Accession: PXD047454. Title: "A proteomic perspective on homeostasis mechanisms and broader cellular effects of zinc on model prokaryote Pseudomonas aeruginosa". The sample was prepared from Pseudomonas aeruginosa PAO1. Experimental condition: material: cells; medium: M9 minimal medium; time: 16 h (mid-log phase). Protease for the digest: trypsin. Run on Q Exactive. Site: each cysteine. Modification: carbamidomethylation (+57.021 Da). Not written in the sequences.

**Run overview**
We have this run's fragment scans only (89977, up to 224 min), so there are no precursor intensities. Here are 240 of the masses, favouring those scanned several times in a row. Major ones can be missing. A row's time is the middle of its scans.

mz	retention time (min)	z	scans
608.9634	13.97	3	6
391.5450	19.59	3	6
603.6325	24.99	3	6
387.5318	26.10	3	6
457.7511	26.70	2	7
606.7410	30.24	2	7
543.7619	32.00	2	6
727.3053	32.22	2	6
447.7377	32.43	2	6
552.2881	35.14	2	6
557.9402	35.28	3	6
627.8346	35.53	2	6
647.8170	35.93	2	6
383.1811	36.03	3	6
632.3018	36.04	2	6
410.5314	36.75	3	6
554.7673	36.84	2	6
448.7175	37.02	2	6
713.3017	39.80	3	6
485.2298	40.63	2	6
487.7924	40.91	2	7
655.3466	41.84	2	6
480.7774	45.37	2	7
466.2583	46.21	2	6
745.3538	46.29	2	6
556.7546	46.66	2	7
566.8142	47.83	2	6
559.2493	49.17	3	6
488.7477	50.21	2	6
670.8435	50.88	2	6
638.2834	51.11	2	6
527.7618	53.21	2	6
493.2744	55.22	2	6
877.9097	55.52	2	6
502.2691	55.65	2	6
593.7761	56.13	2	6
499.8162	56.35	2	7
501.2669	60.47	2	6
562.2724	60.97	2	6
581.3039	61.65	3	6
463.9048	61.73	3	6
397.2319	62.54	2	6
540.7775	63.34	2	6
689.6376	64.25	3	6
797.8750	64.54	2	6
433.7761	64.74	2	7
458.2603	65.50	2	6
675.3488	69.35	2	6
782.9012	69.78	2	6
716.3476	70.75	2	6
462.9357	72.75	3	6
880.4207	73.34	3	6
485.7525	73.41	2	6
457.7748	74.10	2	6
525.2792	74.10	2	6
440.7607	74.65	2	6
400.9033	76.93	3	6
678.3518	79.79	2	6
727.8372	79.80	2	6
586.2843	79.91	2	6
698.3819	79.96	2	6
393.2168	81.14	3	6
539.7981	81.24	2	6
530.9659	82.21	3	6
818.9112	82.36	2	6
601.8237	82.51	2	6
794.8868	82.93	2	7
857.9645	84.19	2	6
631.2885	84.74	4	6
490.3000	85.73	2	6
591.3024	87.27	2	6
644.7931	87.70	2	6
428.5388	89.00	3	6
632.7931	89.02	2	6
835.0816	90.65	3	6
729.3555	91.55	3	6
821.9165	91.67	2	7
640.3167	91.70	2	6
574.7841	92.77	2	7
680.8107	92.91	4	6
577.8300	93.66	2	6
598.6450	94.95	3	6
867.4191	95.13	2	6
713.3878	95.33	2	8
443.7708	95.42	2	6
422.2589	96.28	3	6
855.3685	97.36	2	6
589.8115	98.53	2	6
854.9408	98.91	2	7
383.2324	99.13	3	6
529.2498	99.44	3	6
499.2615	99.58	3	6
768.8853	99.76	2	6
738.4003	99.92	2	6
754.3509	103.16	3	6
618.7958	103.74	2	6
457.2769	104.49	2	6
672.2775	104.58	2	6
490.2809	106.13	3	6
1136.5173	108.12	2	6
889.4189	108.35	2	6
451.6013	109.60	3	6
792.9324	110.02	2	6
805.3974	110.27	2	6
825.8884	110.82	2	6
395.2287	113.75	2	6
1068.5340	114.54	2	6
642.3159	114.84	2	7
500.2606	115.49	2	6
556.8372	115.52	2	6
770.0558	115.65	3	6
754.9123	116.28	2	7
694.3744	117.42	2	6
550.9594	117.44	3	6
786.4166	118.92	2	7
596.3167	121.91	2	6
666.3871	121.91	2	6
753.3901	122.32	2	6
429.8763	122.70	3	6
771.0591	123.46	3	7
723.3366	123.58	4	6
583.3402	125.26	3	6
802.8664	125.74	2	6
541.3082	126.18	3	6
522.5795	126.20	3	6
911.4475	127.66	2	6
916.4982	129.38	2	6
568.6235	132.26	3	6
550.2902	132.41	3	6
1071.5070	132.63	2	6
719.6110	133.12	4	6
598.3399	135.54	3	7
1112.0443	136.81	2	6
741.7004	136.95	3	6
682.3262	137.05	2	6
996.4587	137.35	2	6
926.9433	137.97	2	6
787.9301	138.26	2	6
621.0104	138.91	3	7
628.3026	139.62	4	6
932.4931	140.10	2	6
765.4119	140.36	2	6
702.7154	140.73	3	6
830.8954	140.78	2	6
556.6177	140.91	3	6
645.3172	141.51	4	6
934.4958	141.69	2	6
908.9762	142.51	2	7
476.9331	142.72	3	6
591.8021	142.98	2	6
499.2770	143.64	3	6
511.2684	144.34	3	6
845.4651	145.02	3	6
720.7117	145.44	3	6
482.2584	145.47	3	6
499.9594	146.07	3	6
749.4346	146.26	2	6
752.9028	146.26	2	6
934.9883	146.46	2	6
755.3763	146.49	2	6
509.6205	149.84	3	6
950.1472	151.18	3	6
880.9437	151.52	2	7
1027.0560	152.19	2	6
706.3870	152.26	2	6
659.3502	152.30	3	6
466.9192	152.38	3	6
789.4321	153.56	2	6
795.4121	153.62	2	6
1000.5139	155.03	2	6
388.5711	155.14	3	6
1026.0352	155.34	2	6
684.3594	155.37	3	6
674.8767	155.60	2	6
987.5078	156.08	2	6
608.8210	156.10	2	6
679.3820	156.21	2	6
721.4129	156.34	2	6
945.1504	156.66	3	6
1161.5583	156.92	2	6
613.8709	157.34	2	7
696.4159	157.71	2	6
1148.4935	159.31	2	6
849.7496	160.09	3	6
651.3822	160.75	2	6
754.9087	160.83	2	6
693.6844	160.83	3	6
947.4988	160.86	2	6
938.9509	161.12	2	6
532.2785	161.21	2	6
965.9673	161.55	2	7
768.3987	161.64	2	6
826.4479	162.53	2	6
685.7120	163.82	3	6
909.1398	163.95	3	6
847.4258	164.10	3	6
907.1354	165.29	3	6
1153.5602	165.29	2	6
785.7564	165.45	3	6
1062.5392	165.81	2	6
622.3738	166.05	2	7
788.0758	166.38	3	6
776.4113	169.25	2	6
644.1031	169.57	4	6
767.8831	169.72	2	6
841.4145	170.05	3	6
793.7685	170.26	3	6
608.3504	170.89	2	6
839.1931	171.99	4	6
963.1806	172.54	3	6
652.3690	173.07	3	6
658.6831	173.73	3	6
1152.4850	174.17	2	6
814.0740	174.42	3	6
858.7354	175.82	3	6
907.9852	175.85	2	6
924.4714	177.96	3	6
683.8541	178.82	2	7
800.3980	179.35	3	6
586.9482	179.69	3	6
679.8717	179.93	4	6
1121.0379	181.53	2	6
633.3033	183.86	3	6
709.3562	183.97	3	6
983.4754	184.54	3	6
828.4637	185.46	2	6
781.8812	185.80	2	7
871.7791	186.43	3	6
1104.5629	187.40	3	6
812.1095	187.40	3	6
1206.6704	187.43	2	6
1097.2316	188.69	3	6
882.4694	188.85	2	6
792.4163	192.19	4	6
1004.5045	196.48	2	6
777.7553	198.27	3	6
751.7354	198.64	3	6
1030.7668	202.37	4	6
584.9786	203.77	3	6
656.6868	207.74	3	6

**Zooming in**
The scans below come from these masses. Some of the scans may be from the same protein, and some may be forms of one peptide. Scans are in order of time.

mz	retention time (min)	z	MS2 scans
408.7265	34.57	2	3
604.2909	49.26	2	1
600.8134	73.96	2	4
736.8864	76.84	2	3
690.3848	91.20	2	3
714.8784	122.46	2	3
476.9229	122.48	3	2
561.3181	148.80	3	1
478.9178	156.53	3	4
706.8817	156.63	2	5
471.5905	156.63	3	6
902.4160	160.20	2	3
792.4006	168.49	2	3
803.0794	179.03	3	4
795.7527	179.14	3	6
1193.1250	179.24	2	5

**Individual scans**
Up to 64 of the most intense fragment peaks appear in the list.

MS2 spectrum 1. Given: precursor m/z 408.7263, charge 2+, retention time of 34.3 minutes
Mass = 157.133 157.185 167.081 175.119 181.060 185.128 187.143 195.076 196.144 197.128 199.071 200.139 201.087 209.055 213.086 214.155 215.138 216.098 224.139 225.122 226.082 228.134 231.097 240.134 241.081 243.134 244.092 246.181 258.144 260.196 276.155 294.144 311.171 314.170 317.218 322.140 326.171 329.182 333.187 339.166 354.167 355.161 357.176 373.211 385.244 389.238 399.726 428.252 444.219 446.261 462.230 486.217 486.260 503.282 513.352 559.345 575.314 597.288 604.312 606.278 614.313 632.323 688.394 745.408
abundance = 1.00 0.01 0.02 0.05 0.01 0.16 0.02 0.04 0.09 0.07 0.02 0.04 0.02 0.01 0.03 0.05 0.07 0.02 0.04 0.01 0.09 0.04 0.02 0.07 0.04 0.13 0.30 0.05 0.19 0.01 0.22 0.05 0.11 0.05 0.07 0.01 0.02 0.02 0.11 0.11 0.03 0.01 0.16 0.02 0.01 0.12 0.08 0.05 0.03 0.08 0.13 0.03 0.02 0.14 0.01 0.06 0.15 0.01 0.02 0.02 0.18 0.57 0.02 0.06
Rank 1: AIENIEK
Probability: 98%
Peak labels: {"y(2)": 276.155, "y(3)": 389.238, "y(4)": 503.282, "y(5)": 632.323, "y(6)": 745.408, "y(6)++": 373.211, "b(2)": 185.128, "b(3)": 314.170, "y(2)-H2O": 258.144, "y(4)-NH3": 486.260, "y(5)-H2O": 614.313, "a(2)": 157.133, "int. NI-CO": 200.139, "int. IE-CO": 215.138, "int. EN-CO": 216.098, "int. IE-H2O": 225.122, "int. EN-H2O": 226.082, "int. NI": 228.134, "int. IE": 243.134, "int. EN": 244.092, "int. IEN-H2O": 339.166, "int. IEN": 357.176, "int. ENIE": 486.217}

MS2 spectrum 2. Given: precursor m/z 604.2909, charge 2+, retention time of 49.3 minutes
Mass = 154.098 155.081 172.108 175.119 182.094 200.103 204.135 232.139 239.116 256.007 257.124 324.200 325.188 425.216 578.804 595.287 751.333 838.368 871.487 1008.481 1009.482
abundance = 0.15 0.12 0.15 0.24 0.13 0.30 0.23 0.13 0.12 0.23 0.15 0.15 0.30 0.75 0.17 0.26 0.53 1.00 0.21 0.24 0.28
Rank 1: QAGISGPGDYSR
Probability: 99%
Peak labels: {"y(1)": 175.119, "y(3)": 425.216, "y(7)": 751.333, "y(8)": 838.368, "y(10)": 1008.481, "b(2)": 200.103, "b(3)": 257.124, "b(2)-H2O": 182.094, "b(3)-H2O": 239.116, "a(2)": 172.108, "precursor-H2O++": 595.287, "int. GP": 155.081, "y(10) 13C": 1009.482}

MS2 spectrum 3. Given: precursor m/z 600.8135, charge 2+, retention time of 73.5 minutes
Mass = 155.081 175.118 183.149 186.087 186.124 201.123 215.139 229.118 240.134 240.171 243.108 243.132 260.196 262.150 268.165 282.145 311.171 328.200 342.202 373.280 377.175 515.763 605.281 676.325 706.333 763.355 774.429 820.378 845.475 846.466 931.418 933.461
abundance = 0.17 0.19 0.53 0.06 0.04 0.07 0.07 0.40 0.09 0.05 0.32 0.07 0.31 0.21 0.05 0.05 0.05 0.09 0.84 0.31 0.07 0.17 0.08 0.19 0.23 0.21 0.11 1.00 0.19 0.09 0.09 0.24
Rank 1: LGPIGSADEVSR
Probability: 99%
Peak labels: {"y(1)": 175.118, "y(2)": 262.150, "y(6)": 676.325, "y(7)": 763.355, "y(8)": 820.378, "y(9)": 933.461, "y(10)++": 515.763, "b(3)": 268.165, "a(3)": 240.171}

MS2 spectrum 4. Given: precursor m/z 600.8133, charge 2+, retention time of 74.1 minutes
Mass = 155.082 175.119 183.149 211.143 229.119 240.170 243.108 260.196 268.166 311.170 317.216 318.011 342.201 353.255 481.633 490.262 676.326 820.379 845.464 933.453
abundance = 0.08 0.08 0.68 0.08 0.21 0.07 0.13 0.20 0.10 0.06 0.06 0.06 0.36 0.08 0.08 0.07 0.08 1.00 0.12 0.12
The same precursor as scan 3. Shared peaks include scan 3's b(3), y(1), y(6) and y(8).
Rank 1: LGPIGSADEVSR
Probability: 90%
Peak labels: {"y(1)": 175.119, "y(4)": 490.262, "y(6)": 676.326, "y(8)": 820.379, "b(3)": 268.166, "a(3)": 240.170, "int. GP": 155.082, "int. PI-CO": 183.149, "int. PI": 211.143, "int. EV": 229.119}

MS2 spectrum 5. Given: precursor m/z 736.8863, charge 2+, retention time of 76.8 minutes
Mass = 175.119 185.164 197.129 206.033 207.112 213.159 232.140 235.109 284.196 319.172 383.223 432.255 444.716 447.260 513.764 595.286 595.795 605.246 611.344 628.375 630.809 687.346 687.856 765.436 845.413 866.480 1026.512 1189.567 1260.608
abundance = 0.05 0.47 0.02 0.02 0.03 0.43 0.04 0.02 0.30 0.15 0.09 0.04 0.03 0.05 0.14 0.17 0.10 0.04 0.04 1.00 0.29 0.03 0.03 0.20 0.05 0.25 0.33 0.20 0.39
Rank 1: VIAYCTHPVLSGR
Probability: 99%
Peak labels: {"y(1)": 175.119, "y(2)": 232.140, "y(3)": 319.172, "y(4)": 432.255, "y(6)": 628.375, "y(7)": 765.436, "y(7)++": 383.223, "y(8)": 866.480, "y(9)": 1026.512, "y(9)++": 513.764, "y(10)": 1189.567, "y(10)++": 595.286, "y(11)": 1260.608, "y(11)++": 630.809, "y(12)++": 687.346, "b(2)": 213.159, "b(3)": 284.196, "b(4)": 447.260, "y(6)-NH3": 611.344, "a(2)": 185.164, "int. PV": 197.129, "int. AY-CO": 207.112, "int. AY": 235.109}

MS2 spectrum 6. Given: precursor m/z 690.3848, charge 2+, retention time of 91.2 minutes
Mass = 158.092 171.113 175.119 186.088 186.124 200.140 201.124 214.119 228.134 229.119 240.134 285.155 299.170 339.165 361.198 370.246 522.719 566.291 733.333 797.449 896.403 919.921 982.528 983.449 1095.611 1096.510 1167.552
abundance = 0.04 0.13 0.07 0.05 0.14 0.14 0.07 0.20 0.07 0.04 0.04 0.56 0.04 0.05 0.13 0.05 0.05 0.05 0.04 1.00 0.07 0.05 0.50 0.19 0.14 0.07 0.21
Rank 1: VANLGQPTLVRPD
Probability: 90%
Peak labels: {"y(7)": 797.449, "y(9)": 982.528, "y(10)": 1095.611, "b(2)": 171.113, "b(3)": 285.155, "b(6)-NH3": 566.291, "int. AN-CO": 158.092, "int. AN": 186.088, "int. NL-CO": 200.140, "int. NL": 228.134, "int. ANL": 299.170}
Another precursor seems to contribute: NVALSYACGVGGGR/2 at m/z 690.84, with y(1) 175.119, b(2) 214.119, y(8) 733.333, y(9) 896.403, y(11) 1096.510, y(12) 1167.552

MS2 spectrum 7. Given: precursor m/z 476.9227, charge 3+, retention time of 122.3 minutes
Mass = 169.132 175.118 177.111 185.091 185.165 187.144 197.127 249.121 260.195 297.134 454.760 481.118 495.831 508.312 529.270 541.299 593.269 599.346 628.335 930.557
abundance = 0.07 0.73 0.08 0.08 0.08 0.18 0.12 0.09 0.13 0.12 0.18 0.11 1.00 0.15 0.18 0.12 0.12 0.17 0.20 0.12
Rank 1: QLDIAPVVAEAM[+15.9949]R
Probability: 90%
Peak labels: {"y(1)": 175.118, "y(5)": 593.269, "y(5)++": 297.134, "b(5)": 541.299, "y(5)-CH4SO": 529.270}

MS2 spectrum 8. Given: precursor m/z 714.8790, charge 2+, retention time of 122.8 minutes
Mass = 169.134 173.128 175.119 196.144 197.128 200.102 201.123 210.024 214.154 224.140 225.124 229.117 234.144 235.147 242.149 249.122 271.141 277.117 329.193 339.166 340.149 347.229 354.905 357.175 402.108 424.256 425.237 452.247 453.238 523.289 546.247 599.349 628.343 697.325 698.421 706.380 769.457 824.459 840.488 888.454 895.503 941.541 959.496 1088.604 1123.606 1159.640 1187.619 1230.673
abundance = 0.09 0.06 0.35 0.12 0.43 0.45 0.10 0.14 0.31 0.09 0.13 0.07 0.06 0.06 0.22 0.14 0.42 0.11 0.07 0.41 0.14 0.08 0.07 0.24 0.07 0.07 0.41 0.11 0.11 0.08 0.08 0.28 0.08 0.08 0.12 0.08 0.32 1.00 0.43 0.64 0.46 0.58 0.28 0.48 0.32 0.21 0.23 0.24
Rank 1: QLDIAPVVAEAM[+15.9949]R
Probability: 90%
Peak labels: {"y(1)": 175.119, "y(8)": 888.454, "y(9)": 959.496, "y(11)": 1187.619, "b(2)": 242.149, "b(3)": 357.175, "y(3)-CH4SO": 329.193, "y(6)-CH4SO": 628.343, "y(8)-CH4SO": 824.459, "y(9)-CH4SO": 895.503, "y(11)-CH4SO": 1123.606, "b(2)-H2O": 224.140, "b(2)-NH3": 225.124, "b(3)-H2O": 339.166, "b(3)-NH3": 340.149, "b(4)-H2O": 452.247, "b(4)-NH3": 453.238, "b(5)-H2O": 523.289, "a(2)": 214.154}
Another precursor seems to contribute: AQAAFTAAVPVIDR/2 at m/z 715.39, with b(2) 200.102, b(3) 271.141, y(5) 599.349, y(6) 698.421, y(7) 769.457, y(8) 840.488, y(9) 941.541, y(10) 1088.604, y(11) 1159.640

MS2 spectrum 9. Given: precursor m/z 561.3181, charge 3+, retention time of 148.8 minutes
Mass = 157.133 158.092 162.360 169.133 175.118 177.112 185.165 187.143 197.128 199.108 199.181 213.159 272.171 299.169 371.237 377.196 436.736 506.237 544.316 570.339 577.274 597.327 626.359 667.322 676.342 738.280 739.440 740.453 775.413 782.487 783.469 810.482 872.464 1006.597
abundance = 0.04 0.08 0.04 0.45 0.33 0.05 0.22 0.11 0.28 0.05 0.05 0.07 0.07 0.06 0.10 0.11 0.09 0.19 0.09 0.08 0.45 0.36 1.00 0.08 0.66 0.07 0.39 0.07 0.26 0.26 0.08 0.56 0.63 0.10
Rank 1: IRQLDIAPVVAEAMR
Probability: 99%
Peak labels: {"y(1)": 175.118, "y(3)": 377.196, "y(4)": 506.237, "y(5)": 577.274, "y(6)": 676.342, "y(7)": 775.413, "y(8)": 872.464, "y(8)++": 436.736, "b(5)": 626.359, "b(6)": 739.440, "b(7)": 810.482, "b(9)": 1006.597, "y(1)-NH3": 158.092, "a(7)": 782.487, "int. PV-CO": 169.133, "int. PV": 197.128}

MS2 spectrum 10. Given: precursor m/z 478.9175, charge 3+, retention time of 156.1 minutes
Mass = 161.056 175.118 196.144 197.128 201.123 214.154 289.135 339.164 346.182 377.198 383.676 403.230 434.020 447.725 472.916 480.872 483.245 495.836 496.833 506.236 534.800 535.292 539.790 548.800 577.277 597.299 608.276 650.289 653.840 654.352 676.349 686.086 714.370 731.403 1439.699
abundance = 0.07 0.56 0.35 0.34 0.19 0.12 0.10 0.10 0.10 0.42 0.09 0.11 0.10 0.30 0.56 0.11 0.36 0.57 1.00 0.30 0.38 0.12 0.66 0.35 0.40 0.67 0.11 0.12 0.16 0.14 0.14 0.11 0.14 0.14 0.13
Rank 1: none found

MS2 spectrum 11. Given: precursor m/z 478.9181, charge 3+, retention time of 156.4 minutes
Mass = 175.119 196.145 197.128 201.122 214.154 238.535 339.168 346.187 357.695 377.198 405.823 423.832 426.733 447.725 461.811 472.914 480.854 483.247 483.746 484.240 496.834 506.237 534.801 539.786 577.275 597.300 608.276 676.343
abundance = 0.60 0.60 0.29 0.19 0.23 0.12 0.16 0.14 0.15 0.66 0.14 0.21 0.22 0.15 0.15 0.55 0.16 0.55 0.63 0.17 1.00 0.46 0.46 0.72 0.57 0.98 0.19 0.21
Rank 1: not identified

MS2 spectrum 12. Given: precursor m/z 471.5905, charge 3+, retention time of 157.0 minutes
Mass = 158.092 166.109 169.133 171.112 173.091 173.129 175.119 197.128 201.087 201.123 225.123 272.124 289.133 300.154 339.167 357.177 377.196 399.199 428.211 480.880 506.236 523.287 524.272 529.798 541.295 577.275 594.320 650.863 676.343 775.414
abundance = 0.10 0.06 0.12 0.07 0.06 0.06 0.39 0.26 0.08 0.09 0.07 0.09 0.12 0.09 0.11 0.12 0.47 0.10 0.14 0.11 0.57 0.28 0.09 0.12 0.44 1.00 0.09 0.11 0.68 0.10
Relative to scan 7, this peptide measures about 16.00 Da lighter. The peaks in common include scan 7's b(5) and y(1). Moved by the same mass: scan 7's y(5) to 577.275.
Rank 1: QLDIAPVVAEAMR
Probability: 99%
Peak labels: {"y(1)": 175.119, "y(3)": 377.196, "y(4)": 506.236, "y(5)": 577.275, "y(6)": 676.343, "y(7)": 775.414, "b(3)": 357.177, "b(5)": 541.295, "y(1)-NH3": 158.092, "y(2)-NH3": 289.133, "b(2)-NH3": 225.123, "b(3)-H2O": 339.167, "b(5)-H2O": 523.287, "b(5)-NH3": 524.272, "int. PV-CO": 169.133, "int. VA": 171.112, "int. AE-CO": 173.091, "int. PV": 197.128, "int. AE": 201.087, "int. AEA": 272.124, "int. DIA": 300.154}

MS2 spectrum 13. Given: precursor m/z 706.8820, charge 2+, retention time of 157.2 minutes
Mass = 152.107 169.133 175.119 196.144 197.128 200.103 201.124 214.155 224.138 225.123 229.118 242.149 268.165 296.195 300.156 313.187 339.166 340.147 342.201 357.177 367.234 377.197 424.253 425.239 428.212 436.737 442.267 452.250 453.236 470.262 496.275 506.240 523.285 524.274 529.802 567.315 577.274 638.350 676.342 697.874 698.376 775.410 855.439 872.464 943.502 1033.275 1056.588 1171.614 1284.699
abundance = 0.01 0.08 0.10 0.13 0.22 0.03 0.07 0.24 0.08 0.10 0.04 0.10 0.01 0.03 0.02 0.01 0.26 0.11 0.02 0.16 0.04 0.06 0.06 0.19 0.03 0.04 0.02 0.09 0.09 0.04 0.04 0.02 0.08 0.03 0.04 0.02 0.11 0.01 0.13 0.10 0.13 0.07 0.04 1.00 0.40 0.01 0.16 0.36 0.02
The same neutral mass as scan 12, in a different charge state and at about the same time. Recurring here: scan 12's b(3), y(1), y(3), y(4), y(5), y(6) and y(7).
Rank 1: QLDIAPVVAEAMR
Probability: 99%
Peak labels: {"y(1)": 175.119, "y(3)": 377.197, "y(4)": 506.240, "y(5)": 577.274, "y(6)": 676.342, "y(7)": 775.410, "y(8)": 872.464, "y(8)++": 436.737, "y(9)": 943.502, "y(10)": 1056.588, "y(11)": 1171.614, "y(12)": 1284.699, "b(2)": 242.149, "b(3)": 357.177, "b(4)": 470.262, "b(6)": 638.350, "y(8)-NH3": 855.439, "b(2)-H2O": 224.138, "b(2)-NH3": 225.123, "b(3)-H2O": 339.166, "b(3)-NH3": 340.147, "b(4)-H2O": 452.250, "b(4)-NH3": 453.236, "b(5)-H2O": 523.285, "b(5)-NH3": 524.274, "a(2)": 214.155, "a(4)": 442.267, "precursor-H2O++": 697.874, "int. PV-CO": 169.133, "int. PV": 197.128, "int. LD-CO": 201.124, "int. LD": 229.118, "int. APV": 268.165, "int. PVV": 296.195, "int. DIA": 300.156, "int. LDI": 342.201, "int. APVV": 367.234, "int. PVVAE": 496.275, "int. PVVAEA": 567.315, "precursor-H2O++ 13C": 698.376}

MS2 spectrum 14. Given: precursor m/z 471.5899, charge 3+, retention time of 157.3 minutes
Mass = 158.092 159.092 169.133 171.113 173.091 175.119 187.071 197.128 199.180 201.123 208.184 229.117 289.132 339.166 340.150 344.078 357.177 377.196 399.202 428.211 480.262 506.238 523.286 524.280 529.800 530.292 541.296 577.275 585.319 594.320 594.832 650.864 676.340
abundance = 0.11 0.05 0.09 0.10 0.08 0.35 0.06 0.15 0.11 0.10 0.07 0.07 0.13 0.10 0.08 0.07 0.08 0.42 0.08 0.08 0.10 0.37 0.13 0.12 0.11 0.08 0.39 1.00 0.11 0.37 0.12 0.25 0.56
The same neutral mass as scan 13, in a different charge state and at about the same time. Shared peaks include that scan's b(3), y(1), y(3), y(4), y(5) and y(6).
Rank 1: QLDIAPVVAEAMR
Probability: 99%
Peak labels: {"y(1)": 175.119, "y(3)": 377.196, "y(4)": 506.238, "y(5)": 577.275, "y(6)": 676.340, "b(3)": 357.177, "b(5)": 541.296, "y(1)-NH3": 158.092, "y(2)-NH3": 289.132, "b(3)-H2O": 339.166, "b(3)-NH3": 340.150, "b(5)-H2O": 523.286, "int. PV-CO": 169.133, "int. VA": 171.113, "int. PV": 197.128, "int. LD-CO": 201.123, "int. LD": 229.117}

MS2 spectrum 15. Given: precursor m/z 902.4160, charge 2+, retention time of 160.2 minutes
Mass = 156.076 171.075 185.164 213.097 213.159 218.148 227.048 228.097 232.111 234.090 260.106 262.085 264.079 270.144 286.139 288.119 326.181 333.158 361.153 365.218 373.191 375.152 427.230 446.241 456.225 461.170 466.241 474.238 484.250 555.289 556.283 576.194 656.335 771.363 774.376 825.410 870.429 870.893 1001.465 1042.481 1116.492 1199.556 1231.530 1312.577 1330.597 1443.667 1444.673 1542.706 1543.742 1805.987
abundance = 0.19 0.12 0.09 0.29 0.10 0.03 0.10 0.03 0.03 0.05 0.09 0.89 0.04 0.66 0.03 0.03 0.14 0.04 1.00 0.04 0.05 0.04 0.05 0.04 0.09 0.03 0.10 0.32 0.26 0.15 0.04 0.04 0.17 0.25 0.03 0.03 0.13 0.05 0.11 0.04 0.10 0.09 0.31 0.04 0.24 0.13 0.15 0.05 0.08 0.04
Rank 1: TCVLVDDMVDTAGTLGH
Probability: 99%
Peak labels: {"y(1)": 156.076, "y(2)": 213.097, "y(3)": 326.181, "y(4)": 427.230, "y(5)": 484.250, "y(6)": 555.289, "y(7)": 656.335, "y(8)": 771.363, "y(9)": 870.429, "y(10)": 1001.465, "y(11)": 1116.492, "y(12)": 1231.530, "y(13)": 1330.597, "y(14)": 1443.667, "b(2)": 262.085, "b(3)": 361.153, "b(4)": 474.238, "y(5)-H2O": 466.241, "y(13)-H2O": 1312.577, "b(4)-H2O": 456.225, "a(2)": 234.090, "a(3)": 333.158, "a(4)": 446.241, "int. VL-CO": 185.164, "int. VL": 213.159, "int. CV-CO": 232.111, "int. CV": 260.106, "int. DTA": 288.119, "int. CVL": 373.191, "int. VDDM": 461.170, "y(14) 13C": 1444.673}

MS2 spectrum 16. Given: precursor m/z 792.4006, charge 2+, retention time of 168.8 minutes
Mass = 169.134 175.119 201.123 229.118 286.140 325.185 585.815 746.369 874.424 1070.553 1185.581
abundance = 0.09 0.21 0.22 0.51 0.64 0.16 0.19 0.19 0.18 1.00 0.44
Rank 1: VEGIDPVQWWAQR
Probability: 99%
Peak labels: {"y(1)": 175.119, "y(5)": 746.369, "y(6)": 874.424, "y(8)": 1070.553, "y(9)": 1185.581, "b(2)": 229.118, "b(3)": 286.140, "a(2)": 201.123, "int. PVQ": 325.185}

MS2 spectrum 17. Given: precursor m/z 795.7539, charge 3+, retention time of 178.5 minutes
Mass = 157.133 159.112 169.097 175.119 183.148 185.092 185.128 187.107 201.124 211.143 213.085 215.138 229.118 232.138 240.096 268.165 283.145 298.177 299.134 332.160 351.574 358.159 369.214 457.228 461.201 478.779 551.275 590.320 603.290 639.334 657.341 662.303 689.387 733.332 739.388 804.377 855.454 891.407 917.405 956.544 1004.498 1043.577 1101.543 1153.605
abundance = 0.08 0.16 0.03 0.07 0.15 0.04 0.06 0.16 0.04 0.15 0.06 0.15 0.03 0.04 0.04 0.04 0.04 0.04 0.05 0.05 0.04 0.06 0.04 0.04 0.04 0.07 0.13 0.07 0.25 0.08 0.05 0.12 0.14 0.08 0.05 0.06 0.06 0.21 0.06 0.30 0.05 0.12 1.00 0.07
Rank 1: SVLDELVVTNTIPLSAAAQACGR
Probability: 99%
Peak labels: {"y(1)": 175.119, "y(2)": 232.138, "y(6)": 662.303, "y(7)": 733.332, "y(8)": 804.377, "y(9)": 891.407, "y(10)": 1004.498, "y(11)": 1101.543, "y(11)++": 551.275, "b(2)": 187.107, "b(6)": 657.341, "b(2)-H2O": 169.097, "b(6)-H2O": 639.334, "b(11)-H2O": 1153.605, "a(2)": 159.112, "int. IP-CO": 183.148, "int. VT": 201.124, "int. IP": 211.143, "int. TI": 215.138, "int. LD": 229.118, "int. PLS": 298.177, "int. LDE": 358.159, "int. PLSA": 369.214, "int. VLDE": 457.228}

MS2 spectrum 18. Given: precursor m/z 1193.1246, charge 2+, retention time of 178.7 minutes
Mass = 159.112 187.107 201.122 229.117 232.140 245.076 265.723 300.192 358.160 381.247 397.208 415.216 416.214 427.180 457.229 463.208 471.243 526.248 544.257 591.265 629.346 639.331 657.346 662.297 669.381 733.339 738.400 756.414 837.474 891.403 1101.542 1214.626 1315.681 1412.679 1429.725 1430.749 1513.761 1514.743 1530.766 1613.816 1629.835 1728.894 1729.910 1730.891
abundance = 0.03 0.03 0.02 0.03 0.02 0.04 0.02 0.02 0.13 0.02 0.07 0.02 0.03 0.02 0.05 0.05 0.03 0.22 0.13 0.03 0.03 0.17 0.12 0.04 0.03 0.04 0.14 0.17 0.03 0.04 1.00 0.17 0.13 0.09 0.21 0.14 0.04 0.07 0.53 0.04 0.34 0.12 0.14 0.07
The same neutral mass as scan 17, at another charge and at about the same time. Shared peaks include scan 17's b(2), b(6), y(2), y(6), y(7), y(9) and y(11).
Rank 1: SVLDELVVTNTIPLSAAAQACGR
Probability: 99%
Peak labels: {"y(2)": 232.140, "y(4)": 463.208, "y(5)": 591.265, "y(6)": 662.297, "y(7)": 733.339, "y(9)": 891.403, "y(11)": 1101.542, "y(12)": 1214.626, "y(13)": 1315.681, "y(14)": 1429.725, "y(15)": 1530.766, "y(16)": 1629.835, "y(17)": 1728.894, "b(2)": 187.107, "b(3)": 300.192, "b(4)": 415.216, "b(5)": 544.257, "b(6)": 657.346, "b(7)": 756.414, "y(14)-NH3": 1412.679, "y(15)-NH3": 1513.761, "b(4)-H2O": 397.208, "b(5)-H2O": 526.248, "b(6)-H2O": 639.331, "b(7)-H2O": 738.400, "b(8)-H2O": 837.474, "a(2)": 159.112, "a(6)": 629.346, "int. VT": 201.122, "int. LD": 229.117, "int. DE": 245.076, "int. LDE": 358.160, "int. VTNT": 416.214, "int. VLDE": 457.229, "int. LDEL": 471.243, "y(17) 13C": 1729.910}

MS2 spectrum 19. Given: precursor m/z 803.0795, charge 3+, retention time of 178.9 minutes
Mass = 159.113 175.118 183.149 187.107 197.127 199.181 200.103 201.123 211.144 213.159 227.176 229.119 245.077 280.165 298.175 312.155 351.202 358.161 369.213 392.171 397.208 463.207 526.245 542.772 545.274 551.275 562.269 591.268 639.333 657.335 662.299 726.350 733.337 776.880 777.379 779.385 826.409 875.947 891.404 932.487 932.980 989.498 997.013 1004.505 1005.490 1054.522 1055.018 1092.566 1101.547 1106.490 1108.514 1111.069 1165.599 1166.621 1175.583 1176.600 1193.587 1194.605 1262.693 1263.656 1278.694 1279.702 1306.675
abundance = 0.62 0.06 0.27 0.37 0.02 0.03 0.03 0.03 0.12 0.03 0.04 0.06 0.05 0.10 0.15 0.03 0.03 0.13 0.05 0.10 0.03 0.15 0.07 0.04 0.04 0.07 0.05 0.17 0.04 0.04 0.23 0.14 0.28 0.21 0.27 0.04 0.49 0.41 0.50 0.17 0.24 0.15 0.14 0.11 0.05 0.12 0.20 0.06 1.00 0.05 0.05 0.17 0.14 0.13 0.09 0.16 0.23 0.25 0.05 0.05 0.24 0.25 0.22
Rank 1: no confident match

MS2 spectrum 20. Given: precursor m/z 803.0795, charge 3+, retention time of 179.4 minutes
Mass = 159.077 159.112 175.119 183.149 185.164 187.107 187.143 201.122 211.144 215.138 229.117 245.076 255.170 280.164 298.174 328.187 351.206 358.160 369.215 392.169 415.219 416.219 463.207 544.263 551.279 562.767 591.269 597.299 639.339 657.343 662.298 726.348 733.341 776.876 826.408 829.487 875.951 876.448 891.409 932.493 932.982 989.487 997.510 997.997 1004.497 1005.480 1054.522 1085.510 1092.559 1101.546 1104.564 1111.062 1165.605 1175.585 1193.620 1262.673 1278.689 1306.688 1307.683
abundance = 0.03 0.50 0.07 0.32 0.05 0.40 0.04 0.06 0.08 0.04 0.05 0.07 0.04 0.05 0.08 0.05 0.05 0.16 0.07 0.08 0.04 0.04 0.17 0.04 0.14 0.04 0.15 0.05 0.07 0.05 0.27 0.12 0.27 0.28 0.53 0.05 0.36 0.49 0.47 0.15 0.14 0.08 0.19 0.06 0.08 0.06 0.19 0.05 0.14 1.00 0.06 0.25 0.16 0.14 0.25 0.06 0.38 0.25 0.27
Rank 1: unknown

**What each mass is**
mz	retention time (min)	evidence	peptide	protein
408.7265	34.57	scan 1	AIENIEK	prs
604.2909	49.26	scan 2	QAGISGPGDYSR	rlpA
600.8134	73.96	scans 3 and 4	LGPIGSADEVSR	rlpA
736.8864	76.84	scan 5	VIAYCTHPVLSGR	prs
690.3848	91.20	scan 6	VANLGQPTLVRPD	rlpA
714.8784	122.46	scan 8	QLDIAPVVAEAM[+15.9949]R	prs
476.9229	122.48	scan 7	QLDIAPVVAEAM[+15.9949]R	prs
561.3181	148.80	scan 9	IRQLDIAPVVAEAMR	prs
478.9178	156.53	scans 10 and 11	unlabelled	-
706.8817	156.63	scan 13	QLDIAPVVAEAMR	prs
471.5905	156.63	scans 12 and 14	QLDIAPVVAEAMR	prs
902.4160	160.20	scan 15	TCVLVDDMVDTAGTLGH	prs
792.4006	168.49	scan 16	VEGIDPVQWWAQR	rlpA
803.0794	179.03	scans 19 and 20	unlabelled	-
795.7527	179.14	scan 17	SVLDELVVTNTIPLSAAAQACGR	prs
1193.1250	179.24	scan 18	SVLDELVVTNTIPLSAAAQACGR	prs

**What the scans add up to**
- Scans 1, 5, 7, 8, 9, 12, 13, 14, 15, 17 and 18: 6 peptides of Ribose-phosphate pyrophosphokinase (prs, Q9HVC5). These scans cover residues 214-230 and 243-300 of its 313 residues.
- Scans 2, 3, 4, 6 and 16: 4 peptides of Endolytic peptidoglycan transglycosylase RlpA (rlpA, Q9X6V6). These scans cover residues 38-49, 189-201, 312-323 and 330-342 of its 342 residues.